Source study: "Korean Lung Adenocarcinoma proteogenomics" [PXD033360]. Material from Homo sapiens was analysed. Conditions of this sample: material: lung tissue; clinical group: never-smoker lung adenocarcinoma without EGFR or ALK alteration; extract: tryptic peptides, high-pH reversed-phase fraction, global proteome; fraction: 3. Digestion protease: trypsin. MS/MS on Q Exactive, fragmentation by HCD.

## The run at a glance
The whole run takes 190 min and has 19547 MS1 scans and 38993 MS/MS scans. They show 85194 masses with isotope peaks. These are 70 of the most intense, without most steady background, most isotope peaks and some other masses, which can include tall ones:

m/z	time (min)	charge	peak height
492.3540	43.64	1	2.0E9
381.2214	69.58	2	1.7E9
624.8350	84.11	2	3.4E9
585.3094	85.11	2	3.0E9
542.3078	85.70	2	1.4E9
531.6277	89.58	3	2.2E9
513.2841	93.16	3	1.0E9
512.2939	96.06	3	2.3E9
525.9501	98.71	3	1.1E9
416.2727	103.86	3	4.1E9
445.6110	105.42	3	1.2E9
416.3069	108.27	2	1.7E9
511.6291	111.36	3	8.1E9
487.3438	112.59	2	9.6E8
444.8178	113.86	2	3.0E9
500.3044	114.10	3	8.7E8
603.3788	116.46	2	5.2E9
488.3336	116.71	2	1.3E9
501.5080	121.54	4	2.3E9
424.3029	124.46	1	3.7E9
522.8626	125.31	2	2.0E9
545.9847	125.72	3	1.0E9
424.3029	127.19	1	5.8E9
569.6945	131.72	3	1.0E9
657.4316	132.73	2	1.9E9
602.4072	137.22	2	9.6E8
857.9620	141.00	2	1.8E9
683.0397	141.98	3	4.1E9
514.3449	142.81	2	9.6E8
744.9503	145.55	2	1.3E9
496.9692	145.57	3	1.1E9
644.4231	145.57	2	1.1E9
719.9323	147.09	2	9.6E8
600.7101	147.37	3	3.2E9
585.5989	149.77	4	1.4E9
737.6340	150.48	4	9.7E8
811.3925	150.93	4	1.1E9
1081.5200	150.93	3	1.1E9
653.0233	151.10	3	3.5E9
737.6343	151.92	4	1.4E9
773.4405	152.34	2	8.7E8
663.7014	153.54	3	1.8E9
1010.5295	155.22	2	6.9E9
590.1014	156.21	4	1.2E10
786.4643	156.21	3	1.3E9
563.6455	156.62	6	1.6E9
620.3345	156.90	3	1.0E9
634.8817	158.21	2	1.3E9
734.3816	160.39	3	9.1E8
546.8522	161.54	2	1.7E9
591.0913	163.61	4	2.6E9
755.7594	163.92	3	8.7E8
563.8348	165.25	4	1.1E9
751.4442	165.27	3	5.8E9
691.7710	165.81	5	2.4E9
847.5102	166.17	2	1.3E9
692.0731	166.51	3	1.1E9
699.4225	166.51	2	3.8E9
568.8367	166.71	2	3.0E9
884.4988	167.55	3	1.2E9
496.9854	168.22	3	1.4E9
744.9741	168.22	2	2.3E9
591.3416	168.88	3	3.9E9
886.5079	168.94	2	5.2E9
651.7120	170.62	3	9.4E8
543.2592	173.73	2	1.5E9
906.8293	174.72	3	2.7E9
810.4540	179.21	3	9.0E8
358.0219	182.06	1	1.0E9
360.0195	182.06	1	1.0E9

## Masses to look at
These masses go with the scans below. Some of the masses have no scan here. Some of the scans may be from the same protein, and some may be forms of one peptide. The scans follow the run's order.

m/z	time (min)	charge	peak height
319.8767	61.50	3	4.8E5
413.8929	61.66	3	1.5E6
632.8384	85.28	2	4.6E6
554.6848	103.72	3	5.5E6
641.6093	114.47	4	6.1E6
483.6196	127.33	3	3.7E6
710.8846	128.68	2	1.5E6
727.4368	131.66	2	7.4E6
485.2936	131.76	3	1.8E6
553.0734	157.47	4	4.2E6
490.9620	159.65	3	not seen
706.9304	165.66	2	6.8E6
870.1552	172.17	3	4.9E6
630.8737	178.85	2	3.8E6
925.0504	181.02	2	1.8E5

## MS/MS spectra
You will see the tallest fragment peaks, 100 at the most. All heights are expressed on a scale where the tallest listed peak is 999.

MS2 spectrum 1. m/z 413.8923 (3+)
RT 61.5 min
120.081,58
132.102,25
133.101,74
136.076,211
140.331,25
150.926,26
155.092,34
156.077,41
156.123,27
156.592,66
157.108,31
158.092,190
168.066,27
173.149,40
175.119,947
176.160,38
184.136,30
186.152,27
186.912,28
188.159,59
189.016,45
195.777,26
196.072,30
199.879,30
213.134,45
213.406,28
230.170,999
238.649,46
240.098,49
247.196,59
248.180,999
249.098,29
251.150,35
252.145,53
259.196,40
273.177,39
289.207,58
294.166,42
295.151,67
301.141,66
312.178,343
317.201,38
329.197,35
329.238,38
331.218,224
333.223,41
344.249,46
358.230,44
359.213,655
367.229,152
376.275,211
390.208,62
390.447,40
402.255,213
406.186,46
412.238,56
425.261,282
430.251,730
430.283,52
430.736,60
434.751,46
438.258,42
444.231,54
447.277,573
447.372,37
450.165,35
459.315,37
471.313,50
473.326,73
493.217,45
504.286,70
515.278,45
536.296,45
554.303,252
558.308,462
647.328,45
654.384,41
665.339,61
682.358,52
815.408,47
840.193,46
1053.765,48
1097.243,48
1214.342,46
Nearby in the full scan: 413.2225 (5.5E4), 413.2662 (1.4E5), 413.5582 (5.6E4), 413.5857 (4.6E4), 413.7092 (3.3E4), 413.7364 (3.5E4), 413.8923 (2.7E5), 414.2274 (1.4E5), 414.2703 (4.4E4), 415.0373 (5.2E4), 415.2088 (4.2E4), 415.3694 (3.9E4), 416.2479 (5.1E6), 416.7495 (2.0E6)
Match: [TMT6plex]-EAQQELHR (0.99)
Source protein: Oxysterol-binding protein-related protein 5 (OSBPL5, Q9H0X9)
Interpreted peaks:
mz,ion
230.170,cleaved tag
175.119,y1
430.251,b2
359.213,b1
558.308,b3
312.178,y2
425.261,y3
554.303,y4
331.218,a1
402.255,a2
158.092,y1-NH3
295.151,y2-NH3
156.592,y2++
665.339,y5-NH3
412.238,b2-H2O
682.358,y5
815.408,b5
536.296,y4-H2O
213.134,y3++
294.166,y2-H2O
251.150,internal LH
157.108,y1-H2O

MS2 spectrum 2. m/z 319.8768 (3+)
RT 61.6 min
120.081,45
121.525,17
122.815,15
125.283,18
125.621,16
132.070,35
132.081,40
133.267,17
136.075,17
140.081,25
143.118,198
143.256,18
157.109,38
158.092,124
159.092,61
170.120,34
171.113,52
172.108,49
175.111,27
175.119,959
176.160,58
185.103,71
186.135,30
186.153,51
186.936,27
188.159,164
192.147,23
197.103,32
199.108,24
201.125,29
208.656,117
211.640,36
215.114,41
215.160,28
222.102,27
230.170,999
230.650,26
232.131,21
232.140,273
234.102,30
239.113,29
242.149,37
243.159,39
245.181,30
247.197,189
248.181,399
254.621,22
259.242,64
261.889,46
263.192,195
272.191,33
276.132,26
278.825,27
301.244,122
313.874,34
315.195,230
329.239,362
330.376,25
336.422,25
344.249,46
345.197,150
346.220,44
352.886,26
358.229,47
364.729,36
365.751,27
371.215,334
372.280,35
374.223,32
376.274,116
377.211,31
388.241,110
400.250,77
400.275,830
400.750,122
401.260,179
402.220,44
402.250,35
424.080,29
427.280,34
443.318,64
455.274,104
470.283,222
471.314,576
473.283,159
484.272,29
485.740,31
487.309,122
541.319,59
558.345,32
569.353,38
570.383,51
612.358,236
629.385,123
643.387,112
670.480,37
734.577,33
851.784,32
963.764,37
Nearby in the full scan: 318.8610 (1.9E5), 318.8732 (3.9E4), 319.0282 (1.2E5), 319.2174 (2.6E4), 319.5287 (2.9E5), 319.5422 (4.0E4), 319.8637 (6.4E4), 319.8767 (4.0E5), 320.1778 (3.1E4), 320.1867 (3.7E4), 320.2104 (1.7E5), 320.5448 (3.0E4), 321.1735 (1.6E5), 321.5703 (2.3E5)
Match: [TMT6plex]-VAAVGRR (0.98)
Source protein: Long-chain fatty acid transport protein 2 (SLC27A2, O14975)
Interpreted peaks:
mz,ion
230.170,cleaved tag
175.119,y1
400.275,b2
471.314,b3
329.239,b1
371.215,y3-NH3
612.358,y6-NH3
315.195,y6++
470.283,y4-NH3
143.118,internal AV-CO
158.092,y1-NH3
629.385,y6
301.244,a1
487.309,y4
388.241,y3
443.318,a3
541.319,y5-NH3
171.113,internal AV
570.383,b4
157.109,y1-H2O
242.149,internal AAV
372.280,a2
313.874,prec-H2O+++
558.345,y5

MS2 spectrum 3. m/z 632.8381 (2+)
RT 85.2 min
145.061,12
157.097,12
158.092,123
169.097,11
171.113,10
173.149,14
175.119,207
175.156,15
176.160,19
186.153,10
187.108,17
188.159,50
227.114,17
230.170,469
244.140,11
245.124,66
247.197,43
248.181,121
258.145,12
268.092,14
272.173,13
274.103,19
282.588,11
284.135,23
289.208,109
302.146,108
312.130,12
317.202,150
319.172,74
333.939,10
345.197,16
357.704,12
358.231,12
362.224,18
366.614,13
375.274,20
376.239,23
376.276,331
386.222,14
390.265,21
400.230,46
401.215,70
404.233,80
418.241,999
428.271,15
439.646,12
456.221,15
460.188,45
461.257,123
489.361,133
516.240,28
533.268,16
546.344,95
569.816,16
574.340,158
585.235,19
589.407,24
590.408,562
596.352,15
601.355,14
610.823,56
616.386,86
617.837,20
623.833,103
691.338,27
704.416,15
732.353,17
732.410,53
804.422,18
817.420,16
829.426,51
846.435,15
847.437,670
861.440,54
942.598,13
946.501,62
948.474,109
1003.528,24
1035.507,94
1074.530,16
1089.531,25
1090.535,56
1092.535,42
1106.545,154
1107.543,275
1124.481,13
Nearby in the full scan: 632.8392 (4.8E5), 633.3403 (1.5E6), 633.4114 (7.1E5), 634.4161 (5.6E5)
Match: [TMT6plex]-SSGLGTDVGSR (0.99)
Source protein: Myotubularin-related protein 5 (SBF1, O95248)
Interpreted peaks:
mz,ion
418.241,y4
847.437,b7
230.170,cleaved tag
175.119,y1
574.340,b4
317.202,b1
158.092,y1-NH3
461.257,b3
948.474,y10
289.208,a1
302.146,y3-NH3
623.833,prec-H2O++
546.344,a4
404.233,b2
319.172,y3
401.215,y4-NH3
245.124,y2-NH3
946.501,b8
861.440,y9
732.410,b6
829.426,b7-H2O
400.230,y4-H2O
516.240,y5-NH3
691.338,y7
1003.528,b9
376.239,a2
274.103,internal GTD
804.422,y8
533.268,y5
704.416,a6
386.222,b2-H2O
258.145,internal SGL
145.061,internal SG
157.097,internal VG
244.140,y2-H2O
171.113,internal GL

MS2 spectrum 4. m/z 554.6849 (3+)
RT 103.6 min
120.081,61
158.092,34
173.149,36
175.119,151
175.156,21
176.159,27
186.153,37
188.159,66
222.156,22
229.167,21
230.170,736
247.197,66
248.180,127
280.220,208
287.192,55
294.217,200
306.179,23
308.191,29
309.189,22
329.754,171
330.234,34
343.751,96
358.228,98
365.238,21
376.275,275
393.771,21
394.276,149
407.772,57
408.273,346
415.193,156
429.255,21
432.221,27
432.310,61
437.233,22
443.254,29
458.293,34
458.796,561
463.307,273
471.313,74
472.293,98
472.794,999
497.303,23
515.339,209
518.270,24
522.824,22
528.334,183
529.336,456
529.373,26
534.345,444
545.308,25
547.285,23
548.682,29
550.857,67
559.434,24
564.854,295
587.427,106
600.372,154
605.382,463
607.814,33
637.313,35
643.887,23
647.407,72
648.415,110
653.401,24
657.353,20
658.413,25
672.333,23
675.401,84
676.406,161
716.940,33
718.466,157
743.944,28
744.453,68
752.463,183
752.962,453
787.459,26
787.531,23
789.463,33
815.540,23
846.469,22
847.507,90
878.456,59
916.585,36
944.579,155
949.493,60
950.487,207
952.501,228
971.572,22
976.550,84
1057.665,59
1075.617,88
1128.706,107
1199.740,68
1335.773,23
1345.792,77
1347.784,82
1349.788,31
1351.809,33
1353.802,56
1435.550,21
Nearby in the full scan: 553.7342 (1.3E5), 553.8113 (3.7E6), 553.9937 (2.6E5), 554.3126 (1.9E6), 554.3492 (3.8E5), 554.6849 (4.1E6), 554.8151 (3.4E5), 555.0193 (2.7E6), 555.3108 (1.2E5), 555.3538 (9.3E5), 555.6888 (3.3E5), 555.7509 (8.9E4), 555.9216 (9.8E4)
Match: [TMT6plex]-K[TMT6plex]VEEIAASK[TMT6plex] (0.99)
Source protein: Large ribosomal subunit protein eL20 (RPL18A, Q02543)
Interpreted peaks:
mz,ion
472.794,b4++
230.170,cleaved tag
605.382,y4
529.336,b5++
534.345,y3
408.273,b3++
564.854,b6++
376.275,y1
463.307,y2
294.217,b1++
718.466,y5
944.579,b4
600.372,b7++
1128.706,b6
587.427,b1
343.751,b2++
847.507,y6
1075.617,y8
976.550,y7
1199.740,b7
1057.665,b5
916.585,a4
548.682,prec-H2O+++
559.434,a1
815.540,b3
643.887,b8++

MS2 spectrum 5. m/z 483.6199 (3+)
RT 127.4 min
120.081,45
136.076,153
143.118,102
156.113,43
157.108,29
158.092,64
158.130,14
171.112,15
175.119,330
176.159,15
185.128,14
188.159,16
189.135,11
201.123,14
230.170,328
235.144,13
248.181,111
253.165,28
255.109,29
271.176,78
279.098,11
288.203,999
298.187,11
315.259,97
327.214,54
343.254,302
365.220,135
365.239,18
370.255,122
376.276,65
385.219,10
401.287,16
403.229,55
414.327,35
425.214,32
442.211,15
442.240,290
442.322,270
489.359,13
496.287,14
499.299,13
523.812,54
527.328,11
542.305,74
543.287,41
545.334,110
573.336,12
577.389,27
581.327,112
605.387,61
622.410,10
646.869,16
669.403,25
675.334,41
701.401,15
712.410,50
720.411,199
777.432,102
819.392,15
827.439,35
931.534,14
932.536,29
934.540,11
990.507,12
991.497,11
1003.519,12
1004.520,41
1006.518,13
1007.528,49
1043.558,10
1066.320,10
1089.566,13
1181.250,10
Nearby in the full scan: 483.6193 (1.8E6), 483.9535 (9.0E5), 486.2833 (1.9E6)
Match: [TMT6plex]-LVYDGIRDIR (0.99)
Source protein: Catenin alpha-1 (CTNNA1, P35221)
Interpreted peaks:
mz,ion
288.203,y2
175.119,y1
230.170,cleaved tag
343.254,b1
442.240,internal DGIR
442.322,b2
720.411,b4
136.076,Y immonium
365.220,y6++
581.327,b8++
143.118,internal GI-CO
777.432,b5
315.259,a1
271.176,y2-NH3
542.305,y4-NH3
158.092,y1-NH3
605.387,b3
403.229,y3
327.214,internal GIR
523.812,b7++
712.410,y6-NH3
1007.528,y8
414.327,a2
827.439,y7-NH3
157.108,y1-H2O
577.389,a3
171.112,internal GI
1089.566,y9-NH3
990.507,y8-NH3
279.098,internal YD
385.219,y3-H2O

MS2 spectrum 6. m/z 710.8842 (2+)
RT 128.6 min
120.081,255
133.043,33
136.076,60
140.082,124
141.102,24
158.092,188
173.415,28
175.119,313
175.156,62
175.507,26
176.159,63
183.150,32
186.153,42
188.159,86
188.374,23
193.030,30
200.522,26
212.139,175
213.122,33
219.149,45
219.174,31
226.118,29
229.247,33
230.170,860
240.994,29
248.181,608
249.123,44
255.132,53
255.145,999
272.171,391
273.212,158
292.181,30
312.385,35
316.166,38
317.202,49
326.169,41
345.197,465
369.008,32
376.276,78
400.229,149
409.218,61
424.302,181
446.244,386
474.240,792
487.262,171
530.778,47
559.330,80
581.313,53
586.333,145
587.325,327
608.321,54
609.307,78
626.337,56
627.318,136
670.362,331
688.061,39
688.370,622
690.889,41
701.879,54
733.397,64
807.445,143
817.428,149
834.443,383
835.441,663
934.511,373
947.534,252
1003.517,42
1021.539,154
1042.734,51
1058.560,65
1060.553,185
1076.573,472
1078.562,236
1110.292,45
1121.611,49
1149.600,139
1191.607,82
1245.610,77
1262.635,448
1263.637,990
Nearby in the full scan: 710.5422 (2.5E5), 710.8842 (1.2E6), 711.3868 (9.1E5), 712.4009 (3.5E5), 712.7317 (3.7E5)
Match: [TMT6plex]-DEITFVSGAPR (0.99)
Source protein: Integrin alpha-6 (ITGA6, P23229)
Interpreted peaks:
mz,ion
255.145,y2-NH3
230.170,cleaved tag
474.240,b2
835.441,b5
688.370,b4
1076.573,y10
345.197,b1
272.171,y2
446.244,a2
834.443,y8
934.511,b6
670.362,b4-H2O
587.325,b3
175.119,y1
120.081,F immonium
947.534,y9
1078.562,b8
158.092,y1-NH3
1060.553,b8-H2O
487.262,y5
1021.539,b7
400.229,y4
817.428,b5-H2O
586.333,y6
807.445,a5
1149.600,b9
559.330,a3
1058.560,y10-H2O
733.397,y7
409.218,y8-NH3++
701.879,prec-H2O++
317.202,a1
1121.611,a9
249.123,internal TF
226.118,internal GAP

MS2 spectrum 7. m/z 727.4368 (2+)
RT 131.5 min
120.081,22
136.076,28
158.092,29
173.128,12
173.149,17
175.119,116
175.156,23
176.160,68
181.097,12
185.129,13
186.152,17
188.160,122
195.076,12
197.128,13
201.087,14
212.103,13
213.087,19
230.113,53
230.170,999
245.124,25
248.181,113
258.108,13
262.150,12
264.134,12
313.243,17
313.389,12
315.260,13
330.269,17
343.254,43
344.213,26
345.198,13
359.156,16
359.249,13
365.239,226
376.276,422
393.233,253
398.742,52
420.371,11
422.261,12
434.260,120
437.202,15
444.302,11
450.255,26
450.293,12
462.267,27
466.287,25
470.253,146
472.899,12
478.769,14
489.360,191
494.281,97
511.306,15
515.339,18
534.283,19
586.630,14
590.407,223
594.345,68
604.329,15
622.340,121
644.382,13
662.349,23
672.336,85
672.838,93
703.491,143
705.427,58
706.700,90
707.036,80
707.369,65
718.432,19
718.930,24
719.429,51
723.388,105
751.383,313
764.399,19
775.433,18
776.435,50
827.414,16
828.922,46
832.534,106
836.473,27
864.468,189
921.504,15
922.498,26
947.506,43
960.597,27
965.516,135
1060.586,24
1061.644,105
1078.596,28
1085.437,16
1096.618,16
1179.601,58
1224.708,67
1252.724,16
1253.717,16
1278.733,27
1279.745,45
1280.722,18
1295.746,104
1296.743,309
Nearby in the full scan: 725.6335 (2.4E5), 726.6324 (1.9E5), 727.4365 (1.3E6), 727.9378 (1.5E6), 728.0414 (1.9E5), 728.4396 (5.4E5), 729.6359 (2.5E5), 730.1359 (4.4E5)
Match: [TMT6plex]-YTQELTLK[TMT6plex] (0.99)
Source protein: Integrin alpha-6 (ITGA6, P23229)
Interpreted peaks:
mz,ion
230.170,cleaved tag
376.276,y1
751.383,b4
393.233,b1
365.239,a1
590.407,y3
489.360,y2
864.468,b5
703.491,y4
965.516,b6
622.340,b3
832.534,y5
1061.644,y7
723.388,a4
494.281,b2
594.345,a3
230.113,internal TQ
947.506,b6-H2O
1078.596,b7
136.076,Y immonium
836.473,a5
960.597,y6
466.287,a2
1060.586,b7-H2O
718.930,prec-NH3++
718.432,prec-H2O++
359.156,internal TQE
604.329,b3-H2O
212.103,internal TQ-H2O
258.108,internal QE
359.249,y1-NH3

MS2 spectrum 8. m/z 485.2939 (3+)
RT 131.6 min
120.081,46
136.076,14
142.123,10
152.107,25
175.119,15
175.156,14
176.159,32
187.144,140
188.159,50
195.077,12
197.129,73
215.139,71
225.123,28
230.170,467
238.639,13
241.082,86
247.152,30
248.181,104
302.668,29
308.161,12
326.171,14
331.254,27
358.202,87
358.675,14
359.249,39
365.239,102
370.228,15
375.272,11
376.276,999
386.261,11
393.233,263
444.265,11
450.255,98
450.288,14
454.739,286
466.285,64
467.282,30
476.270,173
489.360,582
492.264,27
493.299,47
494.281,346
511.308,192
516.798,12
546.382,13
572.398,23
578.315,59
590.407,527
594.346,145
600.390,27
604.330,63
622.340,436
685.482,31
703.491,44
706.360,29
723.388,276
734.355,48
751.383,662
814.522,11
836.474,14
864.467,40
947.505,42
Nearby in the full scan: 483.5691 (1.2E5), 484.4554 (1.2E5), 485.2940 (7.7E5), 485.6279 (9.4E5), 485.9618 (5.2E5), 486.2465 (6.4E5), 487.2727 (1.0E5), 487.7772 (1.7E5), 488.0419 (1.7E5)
Same neutral mass as scan 7, in a different charge state and at about the same time. The peaks in common include scan 7's b2, b3, b4, b5, y1, y2, y3 and y4.
Match: [TMT6plex]-YTQELTLK[TMT6plex] (0.99)
Source protein: Integrin alpha-6 (ITGA6, P23229)
Interpreted peaks:
mz,ion
376.276,y1
751.383,b4
489.360,y2
590.407,y3
230.170,cleaved tag
622.340,b3
494.281,b2
723.388,a4
393.233,b1
476.270,b2-H2O
594.346,a3
187.144,internal LT-CO
365.239,a1
197.129,internal LT-H2O
215.139,internal LT
466.285,a2
604.330,b3-H2O
734.355,b4-NH3
703.491,y4
947.505,b6-H2O
864.467,b5
359.249,y1-NH3
685.482,y4-H2O
572.398,y3-H2O
836.474,a5
136.076,Y immonium
814.522,y5-H2O

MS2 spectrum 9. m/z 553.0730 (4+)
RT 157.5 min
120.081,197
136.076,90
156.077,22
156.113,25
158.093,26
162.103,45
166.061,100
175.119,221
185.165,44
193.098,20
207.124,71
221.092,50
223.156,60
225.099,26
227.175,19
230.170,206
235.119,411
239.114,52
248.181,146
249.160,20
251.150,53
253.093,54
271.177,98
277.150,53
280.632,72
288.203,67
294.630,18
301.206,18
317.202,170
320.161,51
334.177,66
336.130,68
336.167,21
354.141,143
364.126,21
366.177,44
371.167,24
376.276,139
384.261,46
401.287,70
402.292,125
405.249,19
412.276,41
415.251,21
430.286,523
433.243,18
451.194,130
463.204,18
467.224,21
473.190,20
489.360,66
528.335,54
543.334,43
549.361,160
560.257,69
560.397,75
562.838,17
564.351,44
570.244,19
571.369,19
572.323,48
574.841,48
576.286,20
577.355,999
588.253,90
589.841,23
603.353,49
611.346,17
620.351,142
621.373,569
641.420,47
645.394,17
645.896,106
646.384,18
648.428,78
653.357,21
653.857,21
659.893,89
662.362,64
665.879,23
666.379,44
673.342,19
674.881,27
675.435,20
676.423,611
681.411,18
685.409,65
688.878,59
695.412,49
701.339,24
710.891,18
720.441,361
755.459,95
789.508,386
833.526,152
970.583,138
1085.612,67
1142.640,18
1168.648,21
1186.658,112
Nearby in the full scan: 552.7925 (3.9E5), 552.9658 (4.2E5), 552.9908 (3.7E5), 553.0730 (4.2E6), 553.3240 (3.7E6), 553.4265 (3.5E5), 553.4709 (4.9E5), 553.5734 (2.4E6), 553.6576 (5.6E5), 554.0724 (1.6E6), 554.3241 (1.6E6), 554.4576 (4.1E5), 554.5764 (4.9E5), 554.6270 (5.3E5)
Match: [TMT6plex]-SLFVLPHTDHLVGYIIR (0.99)
Source protein: Trafficking protein particle complex subunit 11 (TRAPPC11, Q7Z392)
Interpreted peaks:
mz,ion
577.355,b3
676.423,b4
621.373,y5
430.286,b2
235.119,internal PH
789.508,b5
720.441,y6
175.119,y1
230.170,cleaved tag
120.081,F immonium
317.202,b1
549.361,a3
833.526,y7
354.141,internal HTD
620.351,b9++
970.583,y8
451.194,internal PHTD
402.292,a2
1186.658,y10
271.177,y2-NH3
136.076,Y immonium
588.253,internal PHTDH
648.428,a4
207.124,internal PH-CO
401.287,y3
336.130,internal HTD-H2O
1085.612,y9
288.203,y2
334.177,internal GYI
662.362,y11++
223.156,internal HL-CO
688.878,b10++
253.093,internal DH
251.150,internal HL
239.114,internal HT
320.161,internal VGY
221.092,internal GY
384.261,y3-NH3
564.351,y4
366.177,internal DHL
412.276,b2-H2O
225.099,internal DH-CO
158.093,y1-NH3
701.339,internal PHTDHL
653.857,y11-H2O++ iso1
653.357,y11-H2O++
336.167,internal PHT
1168.648,y10-H2O
467.224,internal TDHL
193.098,internal GY-CO
227.175,internal II
710.891,y12++
433.243,internal LVGY
611.346,b9-H2O++
562.838,b8++
Likely co-fragmented peptide: [TMT6plex]-GQILNLTQALK[TMT6plex] (3+, m/z 553.02): y1 376.276, b2 415.251, y2 489.360, b3 528.335, y3 560.397, b4 641.420, b5 755.459

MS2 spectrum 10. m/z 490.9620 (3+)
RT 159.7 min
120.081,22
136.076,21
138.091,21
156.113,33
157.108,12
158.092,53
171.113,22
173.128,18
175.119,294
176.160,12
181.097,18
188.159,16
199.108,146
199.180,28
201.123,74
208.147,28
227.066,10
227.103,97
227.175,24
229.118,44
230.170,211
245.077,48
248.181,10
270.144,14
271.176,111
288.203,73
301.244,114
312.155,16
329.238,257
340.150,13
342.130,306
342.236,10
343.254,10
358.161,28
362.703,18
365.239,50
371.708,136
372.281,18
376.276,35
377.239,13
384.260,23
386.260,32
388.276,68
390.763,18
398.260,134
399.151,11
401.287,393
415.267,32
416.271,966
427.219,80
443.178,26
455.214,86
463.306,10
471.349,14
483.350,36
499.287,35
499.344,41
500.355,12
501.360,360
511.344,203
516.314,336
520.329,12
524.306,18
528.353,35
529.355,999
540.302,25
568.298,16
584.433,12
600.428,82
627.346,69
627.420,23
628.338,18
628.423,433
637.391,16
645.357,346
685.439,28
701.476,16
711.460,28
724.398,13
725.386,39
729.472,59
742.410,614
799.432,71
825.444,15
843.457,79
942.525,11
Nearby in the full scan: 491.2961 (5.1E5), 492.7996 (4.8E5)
Match: [TMT6plex]-VSIVTPEDILR (0.99)
Source protein: Ubiquitin carboxyl-terminal hydrolase 14 (USP14, P54578)
Interpreted peaks:
mz,ion
529.355,b3
416.271,b2
742.410,y6
628.423,b4
401.287,y3
501.360,a3
645.357,y5
516.314,y4
342.130,internal PED
175.119,y1
329.238,b1
230.170,cleaved tag
511.344,b3-H2O
199.108,internal TP
371.708,y6++
398.260,b2-H2O
301.244,a1
271.176,y2-NH3
227.103,internal PE
455.214,internal PEDI
600.428,a4
427.219,internal VTPE
843.457,y7
201.123,internal SI
288.203,y2
627.346,y5-H2O
388.276,a2
729.472,b5
158.092,y1-NH3
245.077,internal ED
229.118,internal DI
725.386,y6-NH3
499.287,y4-NH3
711.460,b5-H2O
358.161,internal EDI
199.180,internal IL-CO
443.178,internal TPED
227.175,internal IL
384.260,y3-NH3
171.113,internal TP-CO
362.703,y6-H2O++
181.097,internal TP-H2O
173.128,internal SI-CO
568.298,internal PEDIL
701.476,a5
825.444,y7-H2O
340.150,internal EDI-H2O
724.398,y6-H2O
157.108,y1-H2O
942.525,y8
227.066,internal ED-H2O

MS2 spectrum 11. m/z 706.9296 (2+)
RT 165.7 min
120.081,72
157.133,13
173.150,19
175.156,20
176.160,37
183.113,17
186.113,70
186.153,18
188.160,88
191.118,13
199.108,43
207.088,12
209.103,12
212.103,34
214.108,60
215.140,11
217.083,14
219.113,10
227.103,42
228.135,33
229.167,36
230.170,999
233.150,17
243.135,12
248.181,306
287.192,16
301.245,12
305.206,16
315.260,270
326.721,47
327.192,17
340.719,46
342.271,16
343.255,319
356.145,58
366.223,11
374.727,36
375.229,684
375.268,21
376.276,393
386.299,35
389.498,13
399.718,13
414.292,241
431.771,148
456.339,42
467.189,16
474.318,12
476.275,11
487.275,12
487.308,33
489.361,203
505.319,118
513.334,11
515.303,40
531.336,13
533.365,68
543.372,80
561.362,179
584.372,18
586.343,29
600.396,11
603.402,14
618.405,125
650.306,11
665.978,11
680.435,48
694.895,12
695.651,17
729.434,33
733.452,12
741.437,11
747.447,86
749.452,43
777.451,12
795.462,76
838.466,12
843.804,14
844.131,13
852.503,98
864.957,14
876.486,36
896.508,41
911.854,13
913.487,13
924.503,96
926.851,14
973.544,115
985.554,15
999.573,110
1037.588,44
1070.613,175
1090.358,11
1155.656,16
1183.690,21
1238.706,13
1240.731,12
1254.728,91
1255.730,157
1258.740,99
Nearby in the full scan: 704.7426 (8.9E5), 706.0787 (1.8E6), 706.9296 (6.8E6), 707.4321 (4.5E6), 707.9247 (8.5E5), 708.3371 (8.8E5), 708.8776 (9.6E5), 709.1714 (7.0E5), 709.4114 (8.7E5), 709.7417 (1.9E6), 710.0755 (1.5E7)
Match: [TMT6plex]-IAFFSELK[TMT6plex] (0.99)
Source protein: Trafficking protein particle complex subunit 11 (TRAPPC11, Q7Z392)
Interpreted peaks:
mz,ion
230.170,cleaved tag
376.276,y1
343.255,b1
315.260,a1
414.292,b2
489.361,y2
561.362,b3
1070.613,y7
618.405,y3
999.573,y6
852.503,y5
924.503,b6
795.462,b5
120.081,F immonium
533.365,a3
1037.588,b7
896.508,a6
386.299,a2
777.451,b5-H2O
600.396,y3-H2O

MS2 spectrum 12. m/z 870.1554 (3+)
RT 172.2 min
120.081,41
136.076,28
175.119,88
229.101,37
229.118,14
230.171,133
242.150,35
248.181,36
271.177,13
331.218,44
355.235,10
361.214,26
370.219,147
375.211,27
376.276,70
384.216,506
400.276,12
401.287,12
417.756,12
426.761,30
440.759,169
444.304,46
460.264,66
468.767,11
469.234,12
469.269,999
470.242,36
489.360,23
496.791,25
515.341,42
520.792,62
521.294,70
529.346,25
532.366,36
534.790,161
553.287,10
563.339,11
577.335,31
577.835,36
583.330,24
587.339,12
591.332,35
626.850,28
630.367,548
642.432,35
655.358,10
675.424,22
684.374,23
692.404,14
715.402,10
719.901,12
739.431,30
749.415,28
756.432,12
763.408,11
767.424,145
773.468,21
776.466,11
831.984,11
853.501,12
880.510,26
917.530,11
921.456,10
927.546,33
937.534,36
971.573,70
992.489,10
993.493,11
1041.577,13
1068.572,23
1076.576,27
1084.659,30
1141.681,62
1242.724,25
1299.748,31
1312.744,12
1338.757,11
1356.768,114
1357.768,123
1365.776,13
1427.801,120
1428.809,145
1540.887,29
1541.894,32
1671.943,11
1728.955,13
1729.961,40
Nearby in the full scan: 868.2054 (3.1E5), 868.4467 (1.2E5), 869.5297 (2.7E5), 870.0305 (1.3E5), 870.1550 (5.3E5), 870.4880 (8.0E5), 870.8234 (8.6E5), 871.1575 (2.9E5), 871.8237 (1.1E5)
Match: [TMT6plex]-TLADHLGMIAGGTGITPMLQLIR (0.99)
Source protein: NADH-cytochrome b5 reductase 2 (CYB5R2, Q6BCY4)
Interpreted peaks:
mz,ion
469.269,b7++
630.367,b4
384.216,b5++
440.759,b6++
534.790,b8++
767.424,b5
1428.809,y14 iso1
230.171,cleaved tag
1357.768,y13 iso1
1427.801,y14
1356.768,y13
175.119,y1
971.573,y8
460.264,b7-H2O++
1141.681,y10
444.304,b2
331.218,b1
515.341,b3
229.101,internal PM
470.242,internal PMLQ
937.534,b7
591.332,b9++
242.150,internal LQ
642.432,y5
1541.894,y15 iso1
1299.748,y12
1084.659,y9
739.431,a5
1540.887,y15
626.850,b10++
749.415,b5-H2O
375.211,b5-H2O++
880.510,b6
1242.724,y11
529.346,y4
583.330,internal PMLQL
1068.572,b8
773.468,y6
1728.955,y17
271.177,y2-NH3
853.501,y7-NH3
401.287,y3
1671.943,y16
1338.757,y13-H2O
655.358,b11++
355.235,internal LQL

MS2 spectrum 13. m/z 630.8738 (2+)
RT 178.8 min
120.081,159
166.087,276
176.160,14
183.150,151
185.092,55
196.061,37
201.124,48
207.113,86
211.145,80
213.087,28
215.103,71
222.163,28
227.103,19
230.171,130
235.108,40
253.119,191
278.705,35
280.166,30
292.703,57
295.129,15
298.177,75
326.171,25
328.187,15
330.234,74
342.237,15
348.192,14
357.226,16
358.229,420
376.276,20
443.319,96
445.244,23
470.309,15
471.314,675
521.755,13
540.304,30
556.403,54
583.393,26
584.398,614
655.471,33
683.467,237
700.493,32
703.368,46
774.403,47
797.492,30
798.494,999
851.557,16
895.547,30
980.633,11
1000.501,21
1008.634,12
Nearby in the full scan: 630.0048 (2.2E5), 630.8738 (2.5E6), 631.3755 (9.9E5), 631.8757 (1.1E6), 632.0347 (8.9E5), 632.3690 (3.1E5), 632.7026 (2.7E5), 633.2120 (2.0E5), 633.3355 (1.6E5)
Match: [TMT6plex]-QIIVDPLSF (0.99)
Source protein: Catenin alpha-1 (CTNNA1, P35221)
Interpreted peaks:
mz,ion
798.494,b5
471.314,b2
584.398,b3
358.229,b1
166.087,y1
683.467,b4
253.119,y2
120.081,F immonium
183.150,internal PL-CO
230.171,cleaved tag
443.319,a2
211.145,internal PL
298.177,internal PLS
330.234,a1
215.103,internal VD
185.092,internal DP-CO
556.403,a3
201.124,internal LS
235.108,y2-H2O
655.471,a4
280.166,internal PLS-H2O
895.547,b6
213.087,internal DP
326.171,internal DPL
445.244,y4-H2O
328.187,internal IVD
348.192,y3-H2O
1008.634,b7
980.633,a7

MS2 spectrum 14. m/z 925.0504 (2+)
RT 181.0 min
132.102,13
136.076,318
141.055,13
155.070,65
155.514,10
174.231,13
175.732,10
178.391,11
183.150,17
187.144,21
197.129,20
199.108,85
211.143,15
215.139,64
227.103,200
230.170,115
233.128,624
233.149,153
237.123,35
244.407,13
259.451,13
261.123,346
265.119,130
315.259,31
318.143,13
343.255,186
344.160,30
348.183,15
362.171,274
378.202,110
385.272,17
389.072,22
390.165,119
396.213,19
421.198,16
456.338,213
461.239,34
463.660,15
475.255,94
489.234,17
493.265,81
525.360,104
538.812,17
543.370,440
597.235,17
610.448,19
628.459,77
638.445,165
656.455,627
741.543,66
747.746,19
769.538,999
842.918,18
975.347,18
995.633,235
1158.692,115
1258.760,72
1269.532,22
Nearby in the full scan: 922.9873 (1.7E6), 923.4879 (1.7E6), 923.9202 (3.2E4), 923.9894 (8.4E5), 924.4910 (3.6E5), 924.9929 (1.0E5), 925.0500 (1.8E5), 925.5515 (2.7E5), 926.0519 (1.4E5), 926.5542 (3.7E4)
Match: [TMT6plex]-LLSLLPEYVVPYTI (0.99)
Source protein: Sister chromatid cohesion protein PDS5 homolog B (PDS5B, Q9NTI5)
Interpreted peaks:
mz,ion
769.538,b5
656.455,b4
233.128,internal PY-CO
543.370,b3
261.123,internal PY
136.076,Y immonium
362.171,internal PYT
995.633,b7
456.338,b2
227.103,internal PE
343.255,b1
638.445,b4-H2O
233.149,y2
265.119,internal YT
390.165,internal PEY
1158.692,b8
230.170,cleaved tag
378.202,y3-H2O
525.360,b3-H2O
475.255,y4-H2O
199.108,internal PE-CO
493.265,y4
628.459,a4
741.543,a5
215.139,y2-H2O
237.123,internal YT-CO
461.239,internal VPYT
315.259,a1
344.160,internal PYT-H2O
197.129,internal VP
396.213,y3
183.150,internal LP-CO
489.234,internal PEYV
211.143,internal LP
132.102,y1

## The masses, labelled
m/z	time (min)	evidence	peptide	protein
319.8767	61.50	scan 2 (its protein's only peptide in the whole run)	[TMT6plex]-VAAVGRR	SLC27A2 (rests on one peptide)
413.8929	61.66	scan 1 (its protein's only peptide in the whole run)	[TMT6plex]-EAQQELHR	OSBPL5 (rests on one peptide)
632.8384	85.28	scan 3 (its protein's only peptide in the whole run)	[TMT6plex]-SSGLGTDVGSR	SBF1 (rests on one peptide)
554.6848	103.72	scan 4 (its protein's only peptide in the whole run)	[TMT6plex]-K[TMT6plex]VEEIAASK[TMT6plex]	RPL18A (rests on one peptide)
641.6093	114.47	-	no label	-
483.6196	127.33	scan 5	[TMT6plex]-LVYDGIRDIR	CTNNA1
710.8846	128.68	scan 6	[TMT6plex]-DEITFVSGAPR	ITGA6
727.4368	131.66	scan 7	[TMT6plex]-YTQELTLK[TMT6plex]	ITGA6
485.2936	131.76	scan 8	[TMT6plex]-YTQELTLK[TMT6plex]	ITGA6
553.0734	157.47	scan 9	[TMT6plex]-SLFVLPHTDHLVGYIIR	TRAPPC11
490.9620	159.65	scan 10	[TMT6plex]-VSIVTPEDILR	USP14
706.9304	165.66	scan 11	[TMT6plex]-IAFFSELK[TMT6plex]	TRAPPC11
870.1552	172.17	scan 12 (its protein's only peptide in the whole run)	[TMT6plex]-TLADHLGMIAGGTGITPMLQLIR	CYB5R2 (rests on one peptide)
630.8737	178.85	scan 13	[TMT6plex]-QIIVDPLSF	CTNNA1
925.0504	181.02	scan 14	[TMT6plex]-LLSLLPEYVVPYTI	PDS5B

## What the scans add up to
- Scans 5 and 13: 2 peptides of Catenin alpha-1 (CTNNA1, P35221). These scans cover residues 288-296 and 617-626 of its 906 residues.
- Scans 6, 7 and 8: 2 peptides of Integrin alpha-6 (ITGA6, P23229). These scans cover residues 311-321 and 587-594 of its 1130 residues.
- Scans 9 and 11: 2 peptides of Trafficking protein particle complex subunit 11 (TRAPPC11, Q7Z392). These scans cover residues 171-187 and 230-237 of its 1133 residues.